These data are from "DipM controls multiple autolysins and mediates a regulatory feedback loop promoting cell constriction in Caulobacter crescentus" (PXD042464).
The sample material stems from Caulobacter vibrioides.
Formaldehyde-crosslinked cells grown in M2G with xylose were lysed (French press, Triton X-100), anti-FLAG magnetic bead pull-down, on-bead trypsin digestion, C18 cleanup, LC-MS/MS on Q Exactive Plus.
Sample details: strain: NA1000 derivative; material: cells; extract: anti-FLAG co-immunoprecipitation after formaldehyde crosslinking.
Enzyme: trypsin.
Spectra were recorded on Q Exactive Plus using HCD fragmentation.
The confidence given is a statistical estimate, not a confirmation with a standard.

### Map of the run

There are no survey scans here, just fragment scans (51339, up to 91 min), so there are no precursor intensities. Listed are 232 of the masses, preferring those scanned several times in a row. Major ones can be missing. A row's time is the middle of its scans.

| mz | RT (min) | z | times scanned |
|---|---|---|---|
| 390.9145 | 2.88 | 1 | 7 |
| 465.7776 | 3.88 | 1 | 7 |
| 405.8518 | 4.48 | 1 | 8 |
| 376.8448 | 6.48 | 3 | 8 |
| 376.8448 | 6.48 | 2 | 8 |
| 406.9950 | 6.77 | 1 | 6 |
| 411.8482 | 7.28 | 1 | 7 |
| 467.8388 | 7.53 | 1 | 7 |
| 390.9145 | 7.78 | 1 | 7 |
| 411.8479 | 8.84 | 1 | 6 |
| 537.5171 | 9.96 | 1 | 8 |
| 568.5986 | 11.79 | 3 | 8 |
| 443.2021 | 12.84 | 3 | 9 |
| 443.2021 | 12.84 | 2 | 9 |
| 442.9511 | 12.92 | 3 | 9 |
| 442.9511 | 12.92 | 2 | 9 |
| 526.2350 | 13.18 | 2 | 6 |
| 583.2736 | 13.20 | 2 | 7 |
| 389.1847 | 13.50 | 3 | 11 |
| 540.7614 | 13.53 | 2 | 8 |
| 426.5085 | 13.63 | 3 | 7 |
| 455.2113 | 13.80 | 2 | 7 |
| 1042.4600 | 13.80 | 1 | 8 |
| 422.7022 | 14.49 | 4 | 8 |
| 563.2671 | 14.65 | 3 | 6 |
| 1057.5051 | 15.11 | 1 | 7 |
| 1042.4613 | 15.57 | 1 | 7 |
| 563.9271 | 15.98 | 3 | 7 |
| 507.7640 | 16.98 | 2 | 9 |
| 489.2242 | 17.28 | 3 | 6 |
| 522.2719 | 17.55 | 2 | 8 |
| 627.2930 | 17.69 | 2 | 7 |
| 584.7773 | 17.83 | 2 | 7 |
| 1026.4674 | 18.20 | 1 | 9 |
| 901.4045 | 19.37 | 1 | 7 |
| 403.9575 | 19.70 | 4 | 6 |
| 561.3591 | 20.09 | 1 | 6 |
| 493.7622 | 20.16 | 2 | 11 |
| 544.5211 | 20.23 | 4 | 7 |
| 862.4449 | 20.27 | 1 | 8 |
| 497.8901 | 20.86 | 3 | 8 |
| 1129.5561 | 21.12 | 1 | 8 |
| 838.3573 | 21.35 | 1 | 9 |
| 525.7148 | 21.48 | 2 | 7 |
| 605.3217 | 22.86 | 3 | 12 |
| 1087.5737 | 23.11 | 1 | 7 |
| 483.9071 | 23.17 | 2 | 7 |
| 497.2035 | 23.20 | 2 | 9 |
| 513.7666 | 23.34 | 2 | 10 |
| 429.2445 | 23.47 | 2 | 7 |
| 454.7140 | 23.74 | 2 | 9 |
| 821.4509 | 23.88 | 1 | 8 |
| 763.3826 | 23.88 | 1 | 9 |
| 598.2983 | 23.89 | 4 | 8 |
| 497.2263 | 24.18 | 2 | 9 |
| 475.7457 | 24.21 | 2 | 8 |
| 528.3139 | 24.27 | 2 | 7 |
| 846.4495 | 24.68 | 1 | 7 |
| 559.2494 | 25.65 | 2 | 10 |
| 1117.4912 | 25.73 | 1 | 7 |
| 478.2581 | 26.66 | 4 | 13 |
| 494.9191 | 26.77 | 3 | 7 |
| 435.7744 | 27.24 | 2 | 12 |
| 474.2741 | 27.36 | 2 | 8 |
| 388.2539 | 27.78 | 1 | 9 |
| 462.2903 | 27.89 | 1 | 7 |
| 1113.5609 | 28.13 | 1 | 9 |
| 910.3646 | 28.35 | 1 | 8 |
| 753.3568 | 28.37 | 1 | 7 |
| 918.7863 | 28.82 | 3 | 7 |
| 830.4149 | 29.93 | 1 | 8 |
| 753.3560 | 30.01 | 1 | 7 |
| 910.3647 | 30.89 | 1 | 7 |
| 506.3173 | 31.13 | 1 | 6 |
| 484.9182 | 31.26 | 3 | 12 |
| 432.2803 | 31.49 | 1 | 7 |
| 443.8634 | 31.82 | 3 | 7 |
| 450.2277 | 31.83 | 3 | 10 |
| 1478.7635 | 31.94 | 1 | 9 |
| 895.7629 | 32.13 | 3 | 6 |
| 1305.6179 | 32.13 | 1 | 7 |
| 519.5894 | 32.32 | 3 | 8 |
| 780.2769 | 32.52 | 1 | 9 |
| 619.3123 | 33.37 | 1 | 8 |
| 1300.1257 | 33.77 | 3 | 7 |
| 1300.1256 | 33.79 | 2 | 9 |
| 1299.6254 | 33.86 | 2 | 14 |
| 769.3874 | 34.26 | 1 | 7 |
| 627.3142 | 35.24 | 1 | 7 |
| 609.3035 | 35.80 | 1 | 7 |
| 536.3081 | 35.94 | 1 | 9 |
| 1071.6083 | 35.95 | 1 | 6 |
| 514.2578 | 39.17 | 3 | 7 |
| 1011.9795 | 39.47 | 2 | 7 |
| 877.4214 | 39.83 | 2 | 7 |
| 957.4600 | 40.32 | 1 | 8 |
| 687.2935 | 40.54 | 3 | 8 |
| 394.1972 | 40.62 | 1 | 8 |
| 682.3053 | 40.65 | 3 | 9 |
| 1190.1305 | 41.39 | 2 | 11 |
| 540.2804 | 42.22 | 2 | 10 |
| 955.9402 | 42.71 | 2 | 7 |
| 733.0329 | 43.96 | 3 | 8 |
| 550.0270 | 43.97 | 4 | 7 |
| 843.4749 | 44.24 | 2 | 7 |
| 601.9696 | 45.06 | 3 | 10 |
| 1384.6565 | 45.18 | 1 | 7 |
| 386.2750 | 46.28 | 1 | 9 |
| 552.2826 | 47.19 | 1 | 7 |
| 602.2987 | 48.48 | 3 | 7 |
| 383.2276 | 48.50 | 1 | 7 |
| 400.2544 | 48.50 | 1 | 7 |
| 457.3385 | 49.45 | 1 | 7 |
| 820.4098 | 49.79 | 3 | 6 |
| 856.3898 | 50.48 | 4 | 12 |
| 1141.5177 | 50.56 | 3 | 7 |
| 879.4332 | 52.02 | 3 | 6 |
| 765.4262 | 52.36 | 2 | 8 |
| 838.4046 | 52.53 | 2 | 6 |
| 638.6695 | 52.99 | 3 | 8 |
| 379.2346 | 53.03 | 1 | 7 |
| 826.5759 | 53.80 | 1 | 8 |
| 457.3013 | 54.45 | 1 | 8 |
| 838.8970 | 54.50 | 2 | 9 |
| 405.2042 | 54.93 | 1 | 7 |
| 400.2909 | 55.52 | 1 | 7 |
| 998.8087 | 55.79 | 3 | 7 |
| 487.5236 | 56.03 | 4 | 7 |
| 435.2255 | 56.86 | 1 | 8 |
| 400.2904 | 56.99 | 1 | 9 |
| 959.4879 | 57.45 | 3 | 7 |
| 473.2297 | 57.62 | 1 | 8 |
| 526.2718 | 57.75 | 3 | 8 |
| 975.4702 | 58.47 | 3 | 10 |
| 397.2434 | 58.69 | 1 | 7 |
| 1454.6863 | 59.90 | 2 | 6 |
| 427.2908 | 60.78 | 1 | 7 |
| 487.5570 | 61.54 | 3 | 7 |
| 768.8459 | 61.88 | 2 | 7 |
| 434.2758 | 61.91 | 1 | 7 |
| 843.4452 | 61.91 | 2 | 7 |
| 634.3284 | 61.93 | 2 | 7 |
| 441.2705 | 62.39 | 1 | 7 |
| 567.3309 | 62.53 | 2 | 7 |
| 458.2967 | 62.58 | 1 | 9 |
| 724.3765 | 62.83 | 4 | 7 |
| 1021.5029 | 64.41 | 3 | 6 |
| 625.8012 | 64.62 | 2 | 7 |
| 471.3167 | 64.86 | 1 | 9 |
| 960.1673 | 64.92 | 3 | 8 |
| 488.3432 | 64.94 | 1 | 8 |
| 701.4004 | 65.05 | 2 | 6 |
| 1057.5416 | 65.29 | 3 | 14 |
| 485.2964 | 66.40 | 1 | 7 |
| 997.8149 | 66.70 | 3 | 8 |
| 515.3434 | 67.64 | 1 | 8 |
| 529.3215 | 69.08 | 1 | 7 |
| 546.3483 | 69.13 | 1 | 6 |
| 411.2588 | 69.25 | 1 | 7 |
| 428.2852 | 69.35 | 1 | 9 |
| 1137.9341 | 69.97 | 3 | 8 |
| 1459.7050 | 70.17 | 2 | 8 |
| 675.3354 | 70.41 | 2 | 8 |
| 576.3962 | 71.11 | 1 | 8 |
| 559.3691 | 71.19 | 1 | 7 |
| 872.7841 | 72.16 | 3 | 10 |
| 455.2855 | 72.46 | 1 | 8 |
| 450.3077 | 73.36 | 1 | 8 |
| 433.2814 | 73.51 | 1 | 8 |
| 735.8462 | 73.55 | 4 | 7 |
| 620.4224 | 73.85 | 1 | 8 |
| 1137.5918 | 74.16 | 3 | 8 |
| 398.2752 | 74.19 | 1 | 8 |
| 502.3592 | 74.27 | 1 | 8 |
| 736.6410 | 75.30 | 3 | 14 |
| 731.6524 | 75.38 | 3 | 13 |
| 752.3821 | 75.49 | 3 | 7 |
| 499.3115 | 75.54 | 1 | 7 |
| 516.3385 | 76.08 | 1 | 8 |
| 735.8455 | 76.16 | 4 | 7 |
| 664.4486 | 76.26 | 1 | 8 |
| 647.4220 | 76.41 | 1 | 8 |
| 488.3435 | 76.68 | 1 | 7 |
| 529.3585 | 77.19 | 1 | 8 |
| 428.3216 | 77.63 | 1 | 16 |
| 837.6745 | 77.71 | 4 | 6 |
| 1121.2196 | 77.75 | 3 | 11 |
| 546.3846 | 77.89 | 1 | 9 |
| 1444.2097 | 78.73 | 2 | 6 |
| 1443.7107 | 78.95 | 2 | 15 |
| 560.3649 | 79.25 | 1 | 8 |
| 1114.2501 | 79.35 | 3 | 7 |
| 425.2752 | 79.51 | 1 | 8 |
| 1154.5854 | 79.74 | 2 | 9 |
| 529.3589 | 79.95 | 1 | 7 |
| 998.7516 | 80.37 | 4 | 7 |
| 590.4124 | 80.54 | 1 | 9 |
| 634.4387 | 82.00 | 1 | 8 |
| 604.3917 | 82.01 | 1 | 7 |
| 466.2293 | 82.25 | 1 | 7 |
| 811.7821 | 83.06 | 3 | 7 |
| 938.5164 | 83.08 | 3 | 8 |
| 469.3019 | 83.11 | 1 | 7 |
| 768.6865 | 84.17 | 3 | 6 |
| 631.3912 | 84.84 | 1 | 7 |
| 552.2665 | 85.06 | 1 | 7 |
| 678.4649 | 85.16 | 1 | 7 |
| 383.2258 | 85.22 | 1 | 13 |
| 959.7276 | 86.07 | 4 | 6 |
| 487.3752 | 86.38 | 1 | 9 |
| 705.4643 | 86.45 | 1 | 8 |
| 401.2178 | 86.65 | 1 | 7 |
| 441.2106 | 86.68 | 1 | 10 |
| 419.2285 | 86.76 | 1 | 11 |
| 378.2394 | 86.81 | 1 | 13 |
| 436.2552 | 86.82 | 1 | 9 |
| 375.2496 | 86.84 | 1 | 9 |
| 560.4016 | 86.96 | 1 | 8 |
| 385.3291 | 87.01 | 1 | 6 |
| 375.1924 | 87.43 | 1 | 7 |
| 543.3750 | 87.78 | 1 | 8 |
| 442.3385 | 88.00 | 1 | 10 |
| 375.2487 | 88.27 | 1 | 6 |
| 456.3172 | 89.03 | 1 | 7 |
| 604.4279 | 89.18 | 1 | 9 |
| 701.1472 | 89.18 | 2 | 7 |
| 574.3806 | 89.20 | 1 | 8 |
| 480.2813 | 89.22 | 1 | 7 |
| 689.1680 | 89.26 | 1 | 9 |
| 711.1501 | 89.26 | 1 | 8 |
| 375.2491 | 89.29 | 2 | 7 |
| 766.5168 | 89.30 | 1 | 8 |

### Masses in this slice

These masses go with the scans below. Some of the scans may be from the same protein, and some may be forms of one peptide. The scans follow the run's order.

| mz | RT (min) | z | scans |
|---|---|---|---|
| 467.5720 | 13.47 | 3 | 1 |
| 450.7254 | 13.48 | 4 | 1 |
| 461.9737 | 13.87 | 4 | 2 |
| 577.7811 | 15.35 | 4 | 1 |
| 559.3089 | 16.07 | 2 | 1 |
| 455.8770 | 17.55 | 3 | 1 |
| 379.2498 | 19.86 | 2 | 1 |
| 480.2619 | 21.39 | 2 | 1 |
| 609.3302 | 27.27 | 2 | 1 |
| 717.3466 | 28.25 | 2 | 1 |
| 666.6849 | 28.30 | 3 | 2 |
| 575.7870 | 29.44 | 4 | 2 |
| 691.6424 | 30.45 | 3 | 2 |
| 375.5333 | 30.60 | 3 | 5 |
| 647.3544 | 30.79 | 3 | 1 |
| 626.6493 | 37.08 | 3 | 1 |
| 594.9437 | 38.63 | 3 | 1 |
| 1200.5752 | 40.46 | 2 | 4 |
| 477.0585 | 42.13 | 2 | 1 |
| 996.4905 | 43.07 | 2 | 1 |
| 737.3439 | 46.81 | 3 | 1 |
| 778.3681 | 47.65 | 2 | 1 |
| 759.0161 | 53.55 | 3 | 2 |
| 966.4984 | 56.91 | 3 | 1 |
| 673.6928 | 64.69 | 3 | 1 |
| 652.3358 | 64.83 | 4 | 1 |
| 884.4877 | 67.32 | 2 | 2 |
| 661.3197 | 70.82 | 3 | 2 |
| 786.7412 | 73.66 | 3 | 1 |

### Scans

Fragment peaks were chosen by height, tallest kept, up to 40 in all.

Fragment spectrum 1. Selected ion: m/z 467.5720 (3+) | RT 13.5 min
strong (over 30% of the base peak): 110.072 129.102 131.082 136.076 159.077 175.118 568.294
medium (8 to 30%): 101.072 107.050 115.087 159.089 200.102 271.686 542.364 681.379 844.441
Suggested sequence: SAAQQAYIGAGHAR
Probability correct: 90%
Fragment assignments: 175.118 y1+, 568.294 y6+, 681.379 y7+, 844.441 y8+, 159.077 b2+, 131.082 a2+, 200.102 int(AQ), 101.072 immonium Q, 110.072 immonium H, 136.076 immonium Y

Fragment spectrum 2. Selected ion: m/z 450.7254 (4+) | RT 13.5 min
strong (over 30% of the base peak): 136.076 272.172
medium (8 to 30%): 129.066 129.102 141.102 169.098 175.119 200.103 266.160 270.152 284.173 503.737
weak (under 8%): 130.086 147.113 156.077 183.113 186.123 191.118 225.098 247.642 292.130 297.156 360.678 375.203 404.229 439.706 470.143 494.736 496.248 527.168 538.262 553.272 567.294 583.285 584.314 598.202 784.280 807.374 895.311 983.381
Suggested sequence: GKAFYQVGAASHSPDHK
Probability correct: 99%
Fragment assignments: 147.113 y1+, 284.173 y2+, 200.103 y3++, 496.248 y4+, 583.285 y5+, 360.678 y6++, 807.374 y7+, 439.706 y8++, 503.737 y10++, 553.272 y11++, 186.123 b2+, 404.229 b4+, 567.294 b5+, 129.102 y1-H2O+, 130.086 y1-NH3+, 266.160 y2-H2O+, 494.736 y10-H2O++, 169.098 b2-NH3+, 538.262 int(FYQV), 136.076 immonium Y

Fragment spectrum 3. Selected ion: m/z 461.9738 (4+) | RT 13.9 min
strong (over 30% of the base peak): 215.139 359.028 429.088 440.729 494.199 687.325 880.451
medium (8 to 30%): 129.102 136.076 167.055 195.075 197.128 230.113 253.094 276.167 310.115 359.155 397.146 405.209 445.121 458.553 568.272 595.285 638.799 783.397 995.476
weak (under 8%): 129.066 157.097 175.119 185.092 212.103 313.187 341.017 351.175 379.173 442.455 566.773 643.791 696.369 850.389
Suggested sequence: TQEIPSGHDPSKYETR
Probability correct: 99%
Fragment assignments: 175.119 y1+, 276.167 y2+, 405.209 y3+, 568.272 y4+, 696.369 y5+, 783.397 y6+, 880.451 y7+, 440.729 y7++, 995.476 y8+, 566.773 y9++, 595.285 y10++, 638.799 y11++, 687.325 y12++, 458.553 y12+++, 230.113 b2+, 359.155 b3+, 212.103 b2-H2O+, 157.097 int(PS-CO), 185.092 int(PS), 253.094 int(HD), 310.115 int(GHD), 313.187 int(PSK), 379.173 int(PSGH), 397.146 int(SGHD), 494.199 int(PSGHD), 136.076 immonium Y

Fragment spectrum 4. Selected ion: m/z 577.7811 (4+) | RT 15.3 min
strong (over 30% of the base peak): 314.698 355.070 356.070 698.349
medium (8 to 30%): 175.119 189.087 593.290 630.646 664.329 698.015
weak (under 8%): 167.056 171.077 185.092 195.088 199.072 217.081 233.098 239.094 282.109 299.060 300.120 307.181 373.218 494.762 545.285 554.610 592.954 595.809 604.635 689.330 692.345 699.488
Suggested sequence: DTTTLDREGETTGTSDVRPTR
Probability correct: 99%
Fragment assignments: 175.119 y1+, 373.218 y3+, 314.698 y5++, 494.762 y9++, 545.285 y10++, 595.809 y11++, 554.610 y15+++, 592.954 y16+++, 630.646 y17+++, 664.329 y18+++, 698.015 y19+++, 217.081 b2+, 199.072 b2-H2O+, 300.120 b3-H2O+, 189.087 a2+, 698.349 y19+++ iso1

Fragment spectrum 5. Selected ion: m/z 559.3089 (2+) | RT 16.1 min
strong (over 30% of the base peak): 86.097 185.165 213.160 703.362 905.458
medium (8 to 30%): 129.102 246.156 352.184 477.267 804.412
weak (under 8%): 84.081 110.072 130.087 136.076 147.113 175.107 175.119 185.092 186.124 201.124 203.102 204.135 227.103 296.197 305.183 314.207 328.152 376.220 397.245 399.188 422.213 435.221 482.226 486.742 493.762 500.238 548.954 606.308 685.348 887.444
Suggested sequence: LVTTPETATGK
Probability correct: 99%
Fragment assignments: 147.113 y1+, 204.135 y2+, 305.183 y3+, 376.220 y4+, 477.267 y5+, 606.308 y6+, 703.362 y7+, 352.184 y7++, 804.412 y8+, 905.458 y9+, 213.160 b2+, 314.207 b3+, 129.102 y1-H2O+, 130.087 y1-NH3+, 186.124 y2-H2O+, 685.348 y7-H2O+, 887.444 y9-H2O+, 493.762 y10-H2O++, 296.197 b3-H2O+, 397.245 b4-H2O+, 185.165 a2+, 175.107 int(TT-CO), 185.092 int(TT-H2O), 201.124 int(VT), 203.102 int(TT), 227.103 int(PE), 328.152 int(TPE), 399.188 int(PETA), 500.238 int(PETAT), 84.081 immonium K-NH3, 86.097 immonium L/I

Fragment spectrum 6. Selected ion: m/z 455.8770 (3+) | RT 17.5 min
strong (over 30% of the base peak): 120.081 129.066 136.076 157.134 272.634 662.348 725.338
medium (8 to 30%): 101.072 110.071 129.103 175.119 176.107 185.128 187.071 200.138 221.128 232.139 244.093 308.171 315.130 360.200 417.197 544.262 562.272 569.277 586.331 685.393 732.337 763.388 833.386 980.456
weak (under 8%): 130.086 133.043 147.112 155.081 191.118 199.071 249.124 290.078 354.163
Suggested sequence: AGADAFTYEQHR
Probability correct: 99%
Fragment assignments: 175.119 y1+, 569.277 y4+, 732.337 y5+, 833.386 y6+, 417.197 y6++, 980.456 y7+, 129.066 b2+, 315.130 b4+, 101.072 a2+, 187.071 int(AD), 221.128 int(FT-CO), 244.093 int(GAD), 249.124 int(FT), 110.071 immonium H, 120.081 immonium F, 136.076 immonium Y

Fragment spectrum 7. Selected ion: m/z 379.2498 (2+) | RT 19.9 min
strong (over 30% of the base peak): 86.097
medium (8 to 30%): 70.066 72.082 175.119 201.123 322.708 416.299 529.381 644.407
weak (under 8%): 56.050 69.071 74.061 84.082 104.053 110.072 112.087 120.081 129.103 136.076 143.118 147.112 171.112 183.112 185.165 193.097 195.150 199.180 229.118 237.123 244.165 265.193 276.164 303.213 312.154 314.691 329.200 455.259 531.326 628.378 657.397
Suggested sequence: LLATLAR
Probability correct: 25%
Fragment assignments: 175.119 y1+, 531.326 y5+, 644.407 y6+, 322.708 y6++, 199.180 a2+, 74.061 immonium T, 86.097 immonium L/I, 112.087 immonium R-NH3

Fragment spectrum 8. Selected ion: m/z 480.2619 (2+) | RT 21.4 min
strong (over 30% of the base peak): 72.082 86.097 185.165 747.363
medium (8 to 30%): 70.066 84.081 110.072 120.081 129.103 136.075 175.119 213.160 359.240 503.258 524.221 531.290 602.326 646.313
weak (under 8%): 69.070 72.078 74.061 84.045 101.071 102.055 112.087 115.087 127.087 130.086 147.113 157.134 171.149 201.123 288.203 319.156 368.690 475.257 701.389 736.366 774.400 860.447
Suggested sequence: VLTDGDALR
Probability correct: 99%
Fragment assignments: 175.119 y1+, 288.203 y2+, 359.240 y3+, 531.290 y5+, 646.313 y6+, 747.363 y7+, 860.447 y8+, 213.160 b2+, 185.165 a2+, 72.082 immonium V, 74.061 immonium T, 86.097 immonium L/I, 112.087 immonium R-NH3

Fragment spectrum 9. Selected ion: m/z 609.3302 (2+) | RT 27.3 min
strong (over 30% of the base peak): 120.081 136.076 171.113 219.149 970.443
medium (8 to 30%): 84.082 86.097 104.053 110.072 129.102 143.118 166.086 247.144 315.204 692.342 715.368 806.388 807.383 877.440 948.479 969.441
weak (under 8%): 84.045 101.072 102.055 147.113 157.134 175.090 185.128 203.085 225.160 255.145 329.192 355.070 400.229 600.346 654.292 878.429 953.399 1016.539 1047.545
Suggested sequence: VAVAANFTEPAK
Probability correct: 90%
Fragment assignments: 147.113 y1+, 315.204 y3+, 877.440 y8+, 948.479 y9+, 1047.545 y10+, 171.113 b2+, 129.102 y1-H2O+, 143.118 a2+, 84.045 immonium E-H2O, 84.082 immonium K-NH3, 102.055 immonium E, 120.081 immonium F

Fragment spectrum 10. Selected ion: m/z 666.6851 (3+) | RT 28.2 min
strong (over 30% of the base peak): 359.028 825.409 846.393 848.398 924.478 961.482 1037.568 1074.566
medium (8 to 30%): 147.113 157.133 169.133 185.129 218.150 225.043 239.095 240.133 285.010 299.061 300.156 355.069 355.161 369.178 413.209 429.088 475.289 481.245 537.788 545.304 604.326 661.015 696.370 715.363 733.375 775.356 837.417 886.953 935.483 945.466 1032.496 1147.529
Suggested sequence: KPVGGGAEEVLLDEEKEAK
Probability correct: 99%
Fragment assignments: 147.113 y1+, 218.150 y2+, 475.289 y4+, 604.326 y5+, 733.375 y6+, 848.398 y7+, 961.482 y8+, 481.245 y8++, 1074.566 y9+, 537.788 y9++, 837.417 y16++, 886.953 y17++, 935.483 y18++, 696.370 b8+, 825.409 b9+, 413.209 b9++, 924.478 b10+, 1037.568 b11+, 715.363 y6-H2O+, 240.133 b6-NH3++, 661.015 p-NH3+++

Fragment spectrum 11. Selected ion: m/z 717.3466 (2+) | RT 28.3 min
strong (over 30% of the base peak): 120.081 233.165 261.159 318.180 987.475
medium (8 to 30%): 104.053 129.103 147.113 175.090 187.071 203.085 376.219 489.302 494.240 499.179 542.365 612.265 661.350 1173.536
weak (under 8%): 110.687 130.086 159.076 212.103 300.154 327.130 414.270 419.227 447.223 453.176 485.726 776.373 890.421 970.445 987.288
Suggested sequence: FLGEPNDGDITQK
Probability correct: 99%
Fragment assignments: 147.113 y1+, 376.219 y3+, 489.302 y4+, 661.350 y6+, 776.373 y7+, 890.421 y8+, 987.475 y9+, 494.240 y9++, 1173.536 y11+, 261.159 b2+, 318.180 b3+, 447.223 b4+, 129.103 y1-H2O+, 130.086 y1-NH3+, 970.445 y9-NH3+, 485.726 y9-NH3++, 233.165 a2+, 419.227 a4+, 159.076 int(GE-CO), 187.071 int(GE), 212.103 int(PN), 300.154 int(LGE), 327.130 int(PND), 499.179 int(PNDGD), 612.265 int(PNDGDI), 120.081 immonium F

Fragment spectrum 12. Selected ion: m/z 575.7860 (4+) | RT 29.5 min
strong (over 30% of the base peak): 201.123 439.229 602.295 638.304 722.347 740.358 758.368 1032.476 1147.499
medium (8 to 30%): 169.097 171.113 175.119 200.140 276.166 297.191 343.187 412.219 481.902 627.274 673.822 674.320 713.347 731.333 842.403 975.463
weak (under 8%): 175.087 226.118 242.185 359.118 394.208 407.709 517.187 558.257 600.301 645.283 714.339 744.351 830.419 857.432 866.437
Suggested sequence: IKQDDASVPAKDGPFEYYTR
Probability correct: 99%
Fragment assignments: 175.119 y1+, 276.166 y2+, 439.229 y3+, 602.295 y4+, 731.333 y5+, 975.463 y7+, 1032.476 y8+, 1147.499 y9+, 638.304 y10++, 673.822 y11++, 722.347 y12++, 481.902 y12+++, 242.185 b2+, 600.301 b5+, 758.368 b7+, 857.432 b8+, 713.347 y12-H2O++, 842.403 y15-NH3++, 740.358 b7-H2O+, 169.097 int(PA), 200.140 int(AK), 297.191 int(PAK), 359.118 int(QDD), 412.219 int(PAKD), 674.320 y11++ iso1

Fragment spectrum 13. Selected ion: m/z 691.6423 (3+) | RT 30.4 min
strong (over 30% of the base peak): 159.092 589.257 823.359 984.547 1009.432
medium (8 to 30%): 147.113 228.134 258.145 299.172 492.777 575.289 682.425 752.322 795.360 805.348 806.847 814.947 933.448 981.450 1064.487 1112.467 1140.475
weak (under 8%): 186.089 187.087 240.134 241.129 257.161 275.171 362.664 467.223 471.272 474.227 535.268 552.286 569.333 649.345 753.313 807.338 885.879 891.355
Suggested sequence: TRTDDYAWMKDDNWQK
Probability correct: 99%
Fragment assignments: 147.113 y1+, 275.171 y2+, 575.289 y4+, 805.348 y6+, 933.448 y7+, 467.223 y7++, 1064.487 y8+, 474.227 b4+, 589.257 b5+, 752.322 b6+, 823.359 b7+, 1009.432 b8+, 1140.475 b9+, 806.847 b13++, 257.161 y2-H2O+, 258.145 y2-NH3+, 241.129 b2-NH3+, 891.355 b14-NH3++, 795.360 a7+, 159.092 immonium W

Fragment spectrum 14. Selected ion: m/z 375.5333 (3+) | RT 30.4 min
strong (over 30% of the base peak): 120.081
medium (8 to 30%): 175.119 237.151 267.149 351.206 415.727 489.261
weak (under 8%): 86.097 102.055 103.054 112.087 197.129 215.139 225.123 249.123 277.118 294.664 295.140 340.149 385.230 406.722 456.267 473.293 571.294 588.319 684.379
Suggested sequence: FFLGDVRDR
Probability correct: 80%
Fragment assignments: 175.119 y1+, 415.727 y7++, 489.261 y8++, 295.140 b2+, 406.722 y7-H2O++, 267.149 a2+, 86.097 immonium L/I, 112.087 immonium R-NH3, 120.081 immonium F

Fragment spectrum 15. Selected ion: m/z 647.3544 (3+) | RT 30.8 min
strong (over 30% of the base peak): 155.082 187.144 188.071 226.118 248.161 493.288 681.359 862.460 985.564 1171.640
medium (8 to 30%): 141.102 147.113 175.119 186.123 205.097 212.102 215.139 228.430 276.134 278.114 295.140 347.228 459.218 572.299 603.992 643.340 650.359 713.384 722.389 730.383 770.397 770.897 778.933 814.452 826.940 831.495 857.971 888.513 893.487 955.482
Suggested sequence: GPASALSGKGEPGGSINIVTK
Probability correct: 99%
Fragment assignments: 147.113 y1+, 248.161 y2+, 347.228 y3+, 831.495 y8+, 888.513 y9+, 985.564 y10+, 493.288 y10++, 1171.640 y12+, 650.359 y13++, 722.389 y15++, 778.933 y16++, 814.452 y17++, 857.971 y18++, 893.487 y19++, 155.082 b2+, 226.118 b3+, 955.482 b11+, 713.384 y15-H2O++, 295.140 b4-H2O+, 186.123 int(GK), 212.102 int(PGG)

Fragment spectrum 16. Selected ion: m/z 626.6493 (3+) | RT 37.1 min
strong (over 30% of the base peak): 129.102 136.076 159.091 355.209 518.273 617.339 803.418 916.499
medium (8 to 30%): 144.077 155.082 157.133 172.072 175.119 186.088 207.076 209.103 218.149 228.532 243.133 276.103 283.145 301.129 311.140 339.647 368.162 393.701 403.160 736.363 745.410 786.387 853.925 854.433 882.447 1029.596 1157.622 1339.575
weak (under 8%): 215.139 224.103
Suggested sequence: NGPDEAHQLLWVYHAK
Probability correct: 99%
Fragment assignments: 218.149 y2+, 355.209 y3+, 518.273 y4+, 617.339 y5+, 803.418 y6+, 916.499 y7+, 1029.596 y8+, 853.925 y14++, 882.447 y15++, 172.072 b2+, 129.102 y1-H2O+, 786.387 y6-NH3+, 393.701 y6-NH3++, 144.077 a2+, 155.082 int(GP), 209.103 int(AH), 301.129 int(YH), 136.076 immonium Y, 159.091 immonium W, 854.433 y14++ iso1

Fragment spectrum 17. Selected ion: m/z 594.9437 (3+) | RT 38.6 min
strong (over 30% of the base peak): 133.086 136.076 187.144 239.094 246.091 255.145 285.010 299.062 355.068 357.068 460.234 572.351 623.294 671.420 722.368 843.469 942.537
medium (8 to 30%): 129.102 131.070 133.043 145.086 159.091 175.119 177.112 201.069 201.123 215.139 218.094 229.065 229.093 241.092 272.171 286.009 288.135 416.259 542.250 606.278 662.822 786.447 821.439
Suggested sequence: TLGQDEASC(cam)VVYGMPR
Probability correct: 90%
Fragment assignments: 175.119 y1+, 272.171 y2+, 460.234 y4+, 623.294 y5+, 722.368 y6+, 821.439 y7+, 215.139 b2+, 255.145 y2-NH3+, 606.278 y5-NH3+, 187.144 a2+, 133.043 immonium C(cam), 136.076 immonium Y

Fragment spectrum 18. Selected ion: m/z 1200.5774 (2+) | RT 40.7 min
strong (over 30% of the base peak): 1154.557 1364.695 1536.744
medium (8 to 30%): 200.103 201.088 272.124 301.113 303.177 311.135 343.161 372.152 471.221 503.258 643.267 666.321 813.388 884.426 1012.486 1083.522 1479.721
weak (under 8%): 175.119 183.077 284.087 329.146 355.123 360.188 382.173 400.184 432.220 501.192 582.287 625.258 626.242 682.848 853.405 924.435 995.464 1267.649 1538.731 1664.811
Suggested sequence: no confident match

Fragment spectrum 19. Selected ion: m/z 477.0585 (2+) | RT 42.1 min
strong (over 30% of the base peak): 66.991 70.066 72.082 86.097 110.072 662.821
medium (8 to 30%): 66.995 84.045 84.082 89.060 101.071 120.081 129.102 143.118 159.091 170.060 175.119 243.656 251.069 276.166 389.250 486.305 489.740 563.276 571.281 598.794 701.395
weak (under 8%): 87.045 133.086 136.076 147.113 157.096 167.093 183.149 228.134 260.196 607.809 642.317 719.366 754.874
Suggested sequence: no reliable match
Seems to contain ions of: LRDADAAAGHFAQIAAVGASPITR, 5+, precursor 476.66. Ions: 175.119 y1+, 276.166 y2+, 389.250 y3+, 486.305 y4+, 571.281 b5+, 642.317 b6+, 701.395 y7+

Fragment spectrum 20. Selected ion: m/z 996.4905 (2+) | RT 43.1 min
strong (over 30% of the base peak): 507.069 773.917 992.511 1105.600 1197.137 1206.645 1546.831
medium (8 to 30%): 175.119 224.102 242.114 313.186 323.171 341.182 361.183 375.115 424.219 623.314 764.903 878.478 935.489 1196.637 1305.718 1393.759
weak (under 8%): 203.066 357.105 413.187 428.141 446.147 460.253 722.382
Suggested sequence: SDGDAPGSVTLGGGVVYVGER
Probability correct: 99%
Fragment assignments: 175.119 y1+, 361.183 y3+, 460.253 y4+, 623.314 y5+, 722.382 y6+, 878.478 y8+, 935.489 y9+, 992.511 y10+, 1105.600 y11+, 1206.645 y12+, 1305.718 y13+, 1546.831 y16+, 773.917 y16++, 203.066 b2+, 375.115 b4+, 446.147 b5+, 764.903 y16-H2O++, 357.105 b4-H2O+, 428.141 b5-H2O+, 224.102 int(PGS-H2O), 242.114 int(PGS), 313.186 int(GGVV), 341.182 int(PGSV)

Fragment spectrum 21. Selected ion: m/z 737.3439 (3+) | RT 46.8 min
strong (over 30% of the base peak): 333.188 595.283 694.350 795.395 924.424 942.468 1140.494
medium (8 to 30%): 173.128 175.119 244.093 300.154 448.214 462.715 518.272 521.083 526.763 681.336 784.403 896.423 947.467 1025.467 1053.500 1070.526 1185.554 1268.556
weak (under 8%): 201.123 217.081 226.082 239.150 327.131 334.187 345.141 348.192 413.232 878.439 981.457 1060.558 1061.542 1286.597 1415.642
Suggested sequence: VRDFYNETDQFTVFDSAR
Probability correct: 99%
Fragment assignments: 175.119 y1+, 333.188 y3+, 448.214 y4+, 595.283 y5+, 694.350 y6+, 795.395 y7+, 942.468 y8+, 1070.526 y9+, 1185.554 y10+, 1286.597 y11+, 518.272 b4+, 681.336 b5+, 924.424 b7+, 462.715 b7++, 1025.467 b8+, 1140.494 b9+, 1268.556 b10+, 1053.500 y9-NH3+, 526.763 y9-H2O++, 239.150 b2-NH3+, 896.423 a7+, 173.128 int(TV-CO), 201.123 int(TV), 217.081 int(TD), 226.082 int(NE-H2O), 244.093 int(NE), 327.131 int(NET-H2O), 345.141 int(NET), 348.192 int(FTV)

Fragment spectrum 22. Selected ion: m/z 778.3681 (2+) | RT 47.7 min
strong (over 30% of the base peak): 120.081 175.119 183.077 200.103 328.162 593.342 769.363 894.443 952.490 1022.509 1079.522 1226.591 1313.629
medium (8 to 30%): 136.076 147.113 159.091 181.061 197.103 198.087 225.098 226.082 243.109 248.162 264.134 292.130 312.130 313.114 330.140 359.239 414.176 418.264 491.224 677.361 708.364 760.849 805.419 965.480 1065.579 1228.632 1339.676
Suggested sequence: QNSFGGAWDAYAIR
Probability correct: 99%
Fragment assignments: 175.119 y1+, 359.239 y3+, 593.342 y5+, 708.364 y6+, 894.443 y7+, 965.480 y8+, 1022.509 y9+, 1079.522 y10+, 1226.591 y11+, 1313.629 y12+, 243.109 b2+, 330.140 b3+, 225.098 b2-H2O+, 226.082 b2-NH3+, 312.130 b3-H2O+, 313.114 b3-NH3+, 769.363 p-H2O++, 292.130 int(SFG), 120.081 immonium F, 136.076 immonium Y, 159.091 immonium W
Apparently also in the isolation window: AQQYIFQMQGLTK, 2+, precursor 778.40. Ions: 147.113 y1+, 200.103 b2+, 248.162 y2+, 328.162 b3+, 418.264 y4+, 491.224 b4+, 677.361 y6+, 805.419 y7+, 952.490 y8+, 1065.579 y9+, 1228.632 y10+

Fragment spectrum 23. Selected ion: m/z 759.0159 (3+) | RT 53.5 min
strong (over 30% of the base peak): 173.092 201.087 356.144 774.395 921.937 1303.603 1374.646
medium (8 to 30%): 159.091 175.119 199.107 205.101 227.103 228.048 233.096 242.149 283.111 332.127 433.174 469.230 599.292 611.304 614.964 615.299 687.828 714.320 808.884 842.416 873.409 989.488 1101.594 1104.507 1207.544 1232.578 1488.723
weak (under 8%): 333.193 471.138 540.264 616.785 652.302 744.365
Suggested sequence: AEMTPEELAAQDFKDNFYR
Probability correct: 99%
Fragment assignments: 175.119 y1+, 599.292 y4+, 714.320 y5+, 842.416 y6+, 989.488 y7+, 1104.507 y8+, 1232.578 y9+, 616.785 y9++, 1303.603 y10+, 652.302 y10++, 1374.646 y11+, 687.828 y11++, 744.365 y12++, 808.884 y13++, 873.409 y14++, 921.937 y15++, 201.087 b2+, 332.127 b3+, 433.174 b4+, 173.092 a2+, 199.107 int(TP), 205.101 int(MT-CO), 227.103 int(PE), 233.096 int(MT), 356.144 int(PEE), 469.230 int(PEEL), 540.264 int(PEELA), 611.304 int(PEELAA)

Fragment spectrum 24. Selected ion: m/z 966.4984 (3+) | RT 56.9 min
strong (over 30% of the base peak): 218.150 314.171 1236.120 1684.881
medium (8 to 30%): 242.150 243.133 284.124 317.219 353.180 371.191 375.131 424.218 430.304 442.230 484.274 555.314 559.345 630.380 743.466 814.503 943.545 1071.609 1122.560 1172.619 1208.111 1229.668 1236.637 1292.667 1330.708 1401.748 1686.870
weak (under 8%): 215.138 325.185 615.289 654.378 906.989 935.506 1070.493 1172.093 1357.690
Suggested sequence: ALELGAVDC(cam)VGKPADATGTQEALAEIVAK
Probability correct: 99%
Fragment assignments: 218.150 y2+, 317.219 y3+, 430.304 y4+, 559.345 y5+, 630.380 y6+, 743.466 y7+, 814.503 y8+, 943.545 y9+, 1071.609 y10+, 1229.668 y12+, 1330.708 y13+, 1401.748 y14+, 1684.881 y17+, 906.989 y18++, 935.506 y19++, 1122.560 y22++, 1172.093 y23++, 1236.120 y25++, 1292.667 y26++, 314.171 b3+, 484.274 b5+, 555.314 b6+, 654.378 b7+, 215.138 int(LE-CO), 242.150 int(LGA), 243.133 int(LE), 284.124 int(PAD), 371.191 int(ELGA), 375.131 int(VDC(cam)), 442.230 int(QEAL)

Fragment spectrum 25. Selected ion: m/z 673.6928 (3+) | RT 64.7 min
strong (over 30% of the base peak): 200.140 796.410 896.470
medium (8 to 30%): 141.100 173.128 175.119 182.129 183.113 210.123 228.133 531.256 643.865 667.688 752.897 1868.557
Suggested sequence: QVSLSSMGQSILDLASARR
Probability correct: 90%
Fragment assignments: 175.119 y1+, 643.865 y12++, 752.897 y14++, 796.410 y15++, 896.470 y17++, 228.133 b2+, 210.123 b2-H2O+, 200.140 a2+, 667.688 p-H2O+++

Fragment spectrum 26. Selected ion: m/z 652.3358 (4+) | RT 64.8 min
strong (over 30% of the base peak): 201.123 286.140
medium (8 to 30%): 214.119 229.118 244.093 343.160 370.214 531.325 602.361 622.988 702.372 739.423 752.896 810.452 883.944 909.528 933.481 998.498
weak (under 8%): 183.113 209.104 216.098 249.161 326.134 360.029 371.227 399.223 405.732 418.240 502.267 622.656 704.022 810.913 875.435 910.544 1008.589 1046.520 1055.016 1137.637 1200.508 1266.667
Suggested sequence: DIGLVNEVFDTHEEVVAHALATAR
Probability correct: 99%
Fragment assignments: 418.240 y4+, 531.325 y5+, 602.361 y6+, 739.423 y7+, 370.214 y7++, 810.452 y8+, 405.732 y8++, 909.528 y9+, 1008.589 y10+, 1137.637 y11+, 702.372 y13++, 752.896 y14++, 502.267 y14+++, 883.944 y16++, 933.481 y17++, 622.656 y17+++, 1055.016 y19++, 229.118 b2+, 286.140 b3+, 399.223 b4+, 875.435 y16-NH3++, 201.123 a2+, 371.227 a4+, 209.104 int(AH), 214.119 int(VN), 216.098 int(NE-CO), 244.093 int(NE), 343.160 int(VNE)

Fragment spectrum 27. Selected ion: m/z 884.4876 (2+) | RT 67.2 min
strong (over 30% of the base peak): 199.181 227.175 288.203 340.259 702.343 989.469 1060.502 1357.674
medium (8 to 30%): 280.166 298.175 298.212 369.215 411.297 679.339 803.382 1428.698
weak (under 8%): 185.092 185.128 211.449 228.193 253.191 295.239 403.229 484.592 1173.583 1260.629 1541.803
Suggested sequence: LLLAPSLAWTPSDDLR
Probability correct: 99%
Fragment assignments: 288.203 y2+, 403.229 y3+, 702.343 y6+, 803.382 y7+, 989.469 y8+, 1060.502 y9+, 1173.583 y10+, 1260.629 y11+, 1357.674 y12+, 679.339 y12++, 1428.698 y13+, 1541.803 y14+, 227.175 b2+, 340.259 b3+, 411.297 b4+, 199.181 a2+, 185.092 int(PS), 185.128 int(LA), 280.166 int(PSL-H2O), 298.175 int(PSL), 298.212 int(LLA), 369.215 int(LAPS)

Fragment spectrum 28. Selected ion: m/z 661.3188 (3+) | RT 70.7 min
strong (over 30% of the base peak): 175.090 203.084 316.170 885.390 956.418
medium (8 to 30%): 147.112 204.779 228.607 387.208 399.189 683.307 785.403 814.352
Suggested sequence: AMLAPTEALQAAMFEEMK
Probability correct: 90%
Fragment assignments: 147.112 y1+, 683.307 y5+, 814.352 y6+, 885.390 y7+, 956.418 y8+, 203.084 b2+, 316.170 b3+, 387.208 b4+, 175.090 a2+, 399.189 int(APTE)

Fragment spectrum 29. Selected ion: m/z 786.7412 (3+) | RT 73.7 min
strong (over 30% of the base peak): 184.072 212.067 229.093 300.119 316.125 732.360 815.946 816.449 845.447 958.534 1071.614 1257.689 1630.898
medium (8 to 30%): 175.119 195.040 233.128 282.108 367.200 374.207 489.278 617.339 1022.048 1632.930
Suggested sequence: NNSPDSLPYLWLLLDQDAKR
Probability correct: 99%
Fragment assignments: 175.119 y1+, 489.278 y4+, 617.339 y5+, 732.360 y6+, 845.447 y7+, 958.534 y8+, 1071.614 y9+, 1257.689 y10+, 1630.898 y13+, 815.946 y13++, 1022.048 y17++, 229.093 b2+, 316.125 b3+, 212.067 b2-NH3+, 282.108 int(SPD-H2O), 300.119 int(SPD), 374.207 int(LPY), 816.449 y13++ iso1

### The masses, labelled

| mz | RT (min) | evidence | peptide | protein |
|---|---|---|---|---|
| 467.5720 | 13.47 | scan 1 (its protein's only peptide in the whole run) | SAAQQAYIGAGHAR | Metallo-dependent hydrolase (A0A0H3CCS1) (rests on one peptide) |
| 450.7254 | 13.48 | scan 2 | GKAFYQVGAASHSPDHK | ptrB |
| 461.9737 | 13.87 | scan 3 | TQEIPSGHDPSKYETR | ptrB |
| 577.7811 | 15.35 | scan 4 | DTTTLDREGETTGTSDVRPTR | truB |
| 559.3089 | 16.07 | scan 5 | LVTTPETATGK | ptrB |
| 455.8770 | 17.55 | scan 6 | AGADAFTYEQHR | TonB-dependent receptor (A0A0H3C7T0) |
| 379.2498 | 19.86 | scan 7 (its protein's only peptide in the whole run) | LLATLAR (only a guess) | AAA ATPase domain protein (A0A0H3C522), if the peptide is right (rests on one peptide) |
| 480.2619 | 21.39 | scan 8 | VLTDGDALR | Nucleotidyltransferase family protein (A0A0H3C7D9) |
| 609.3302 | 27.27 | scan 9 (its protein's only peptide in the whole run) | VAVAANFTEPAK | Molybdate-binding protein (A0A0H3C4A9) (rests on one peptide) |
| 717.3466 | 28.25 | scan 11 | FLGEPNDGDITQK | TonB-dependent receptor (A0A0H3C7T0) |
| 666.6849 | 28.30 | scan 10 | KPVGGGAEEVLLDEEKEAK | ptrB |
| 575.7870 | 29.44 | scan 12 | IKQDDASVPAKDGPFEYYTR | ptrB |
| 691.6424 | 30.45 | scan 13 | TRTDDYAWMKDDNWQK | ptrB |
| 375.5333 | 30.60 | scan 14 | FFLGDVRDR (uncertain) | UDP-N-acetylglucosamine 4,6-dehydratase (A0A0H3C4S3), if the peptide is right |
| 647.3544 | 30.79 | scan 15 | GPASALSGKGEPGGSINIVTK | TonB-dependent receptor (A0A0H3C7T0) |
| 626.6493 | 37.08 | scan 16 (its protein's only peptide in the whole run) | NGPDEAHQLLWVYHAK | dipI (rests on one peptide) |
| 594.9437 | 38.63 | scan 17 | TLGQDEASC(cam)VVYGMPR | cheB1 |
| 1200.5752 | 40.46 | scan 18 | not assigned | - |
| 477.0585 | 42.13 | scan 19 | not assigned | - |
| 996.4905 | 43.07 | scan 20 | SDGDAPGSVTLGGGVVYVGER | TonB-dependent receptor (A0A0H3C7T0) |
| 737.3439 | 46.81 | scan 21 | VRDFYNETDQFTVFDSAR | Membrane alanine aminopeptidase (A0A0H3C5Y0) |
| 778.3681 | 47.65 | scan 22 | QNSFGGAWDAYAIR | TonB-dependent receptor (A0A0H3C7T0) |
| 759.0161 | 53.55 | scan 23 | AEMTPEELAAQDFKDNFYR | Membrane alanine aminopeptidase (A0A0H3C5Y0) |
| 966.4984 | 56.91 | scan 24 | ALELGAVDC(cam)VGKPADATGTQEALAEIVAK | cheB1 |
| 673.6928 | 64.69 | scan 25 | QVSLSSMGQSILDLASARR | cheB1 |
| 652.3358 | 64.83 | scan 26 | DIGLVNEVFDTHEEVVAHALATAR | Delta 3,5-delta2,4-dienoyl-CoA isomerase (A0A0H3C541) |
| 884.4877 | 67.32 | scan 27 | LLLAPSLAWTPSDDLR | TonB-dependent receptor (A0A0H3C7T0) |
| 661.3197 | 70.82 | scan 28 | AMLAPTEALQAAMFEEMK | ptrB |
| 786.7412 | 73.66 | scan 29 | NNSPDSLPYLWLLLDQDAKR | Membrane alanine aminopeptidase (A0A0H3C5Y0) |

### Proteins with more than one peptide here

- Scans 2, 3, 5, 10, 12, 13 and 28: 7 peptides of Protease II PtrB (ptrB, A0A0H3C724). These scans cover residues 56-71, 96-113, 116-135, 148-183, 339-349 and 448-463 of its 730 residues.
- Scans 6, 11, 15, 20, 22 and 27: 6 peptides of TonB-dependent receptor (CCNA_01585, A0A0H3C7T0). These scans cover residues 90-103, 143-163, 220-235, 268-280, 359-370 and 604-624 of its 693 residues.
- Scans 17, 24 and 25: 3 peptides of Protein-glutamate methylesterase/protein-glutamine glutaminase 1 (cheB1, O87717). These scans cover residues 96-124, 300-315 and 326-344 of its 344 residues.
- Scans 21, 23 and 29: 3 peptides of Membrane alanine aminopeptidase (CCNA_01202, A0A0H3C5Y0). These scans cover residues 96-115, 644-661 and 669-687 of its 807 residues.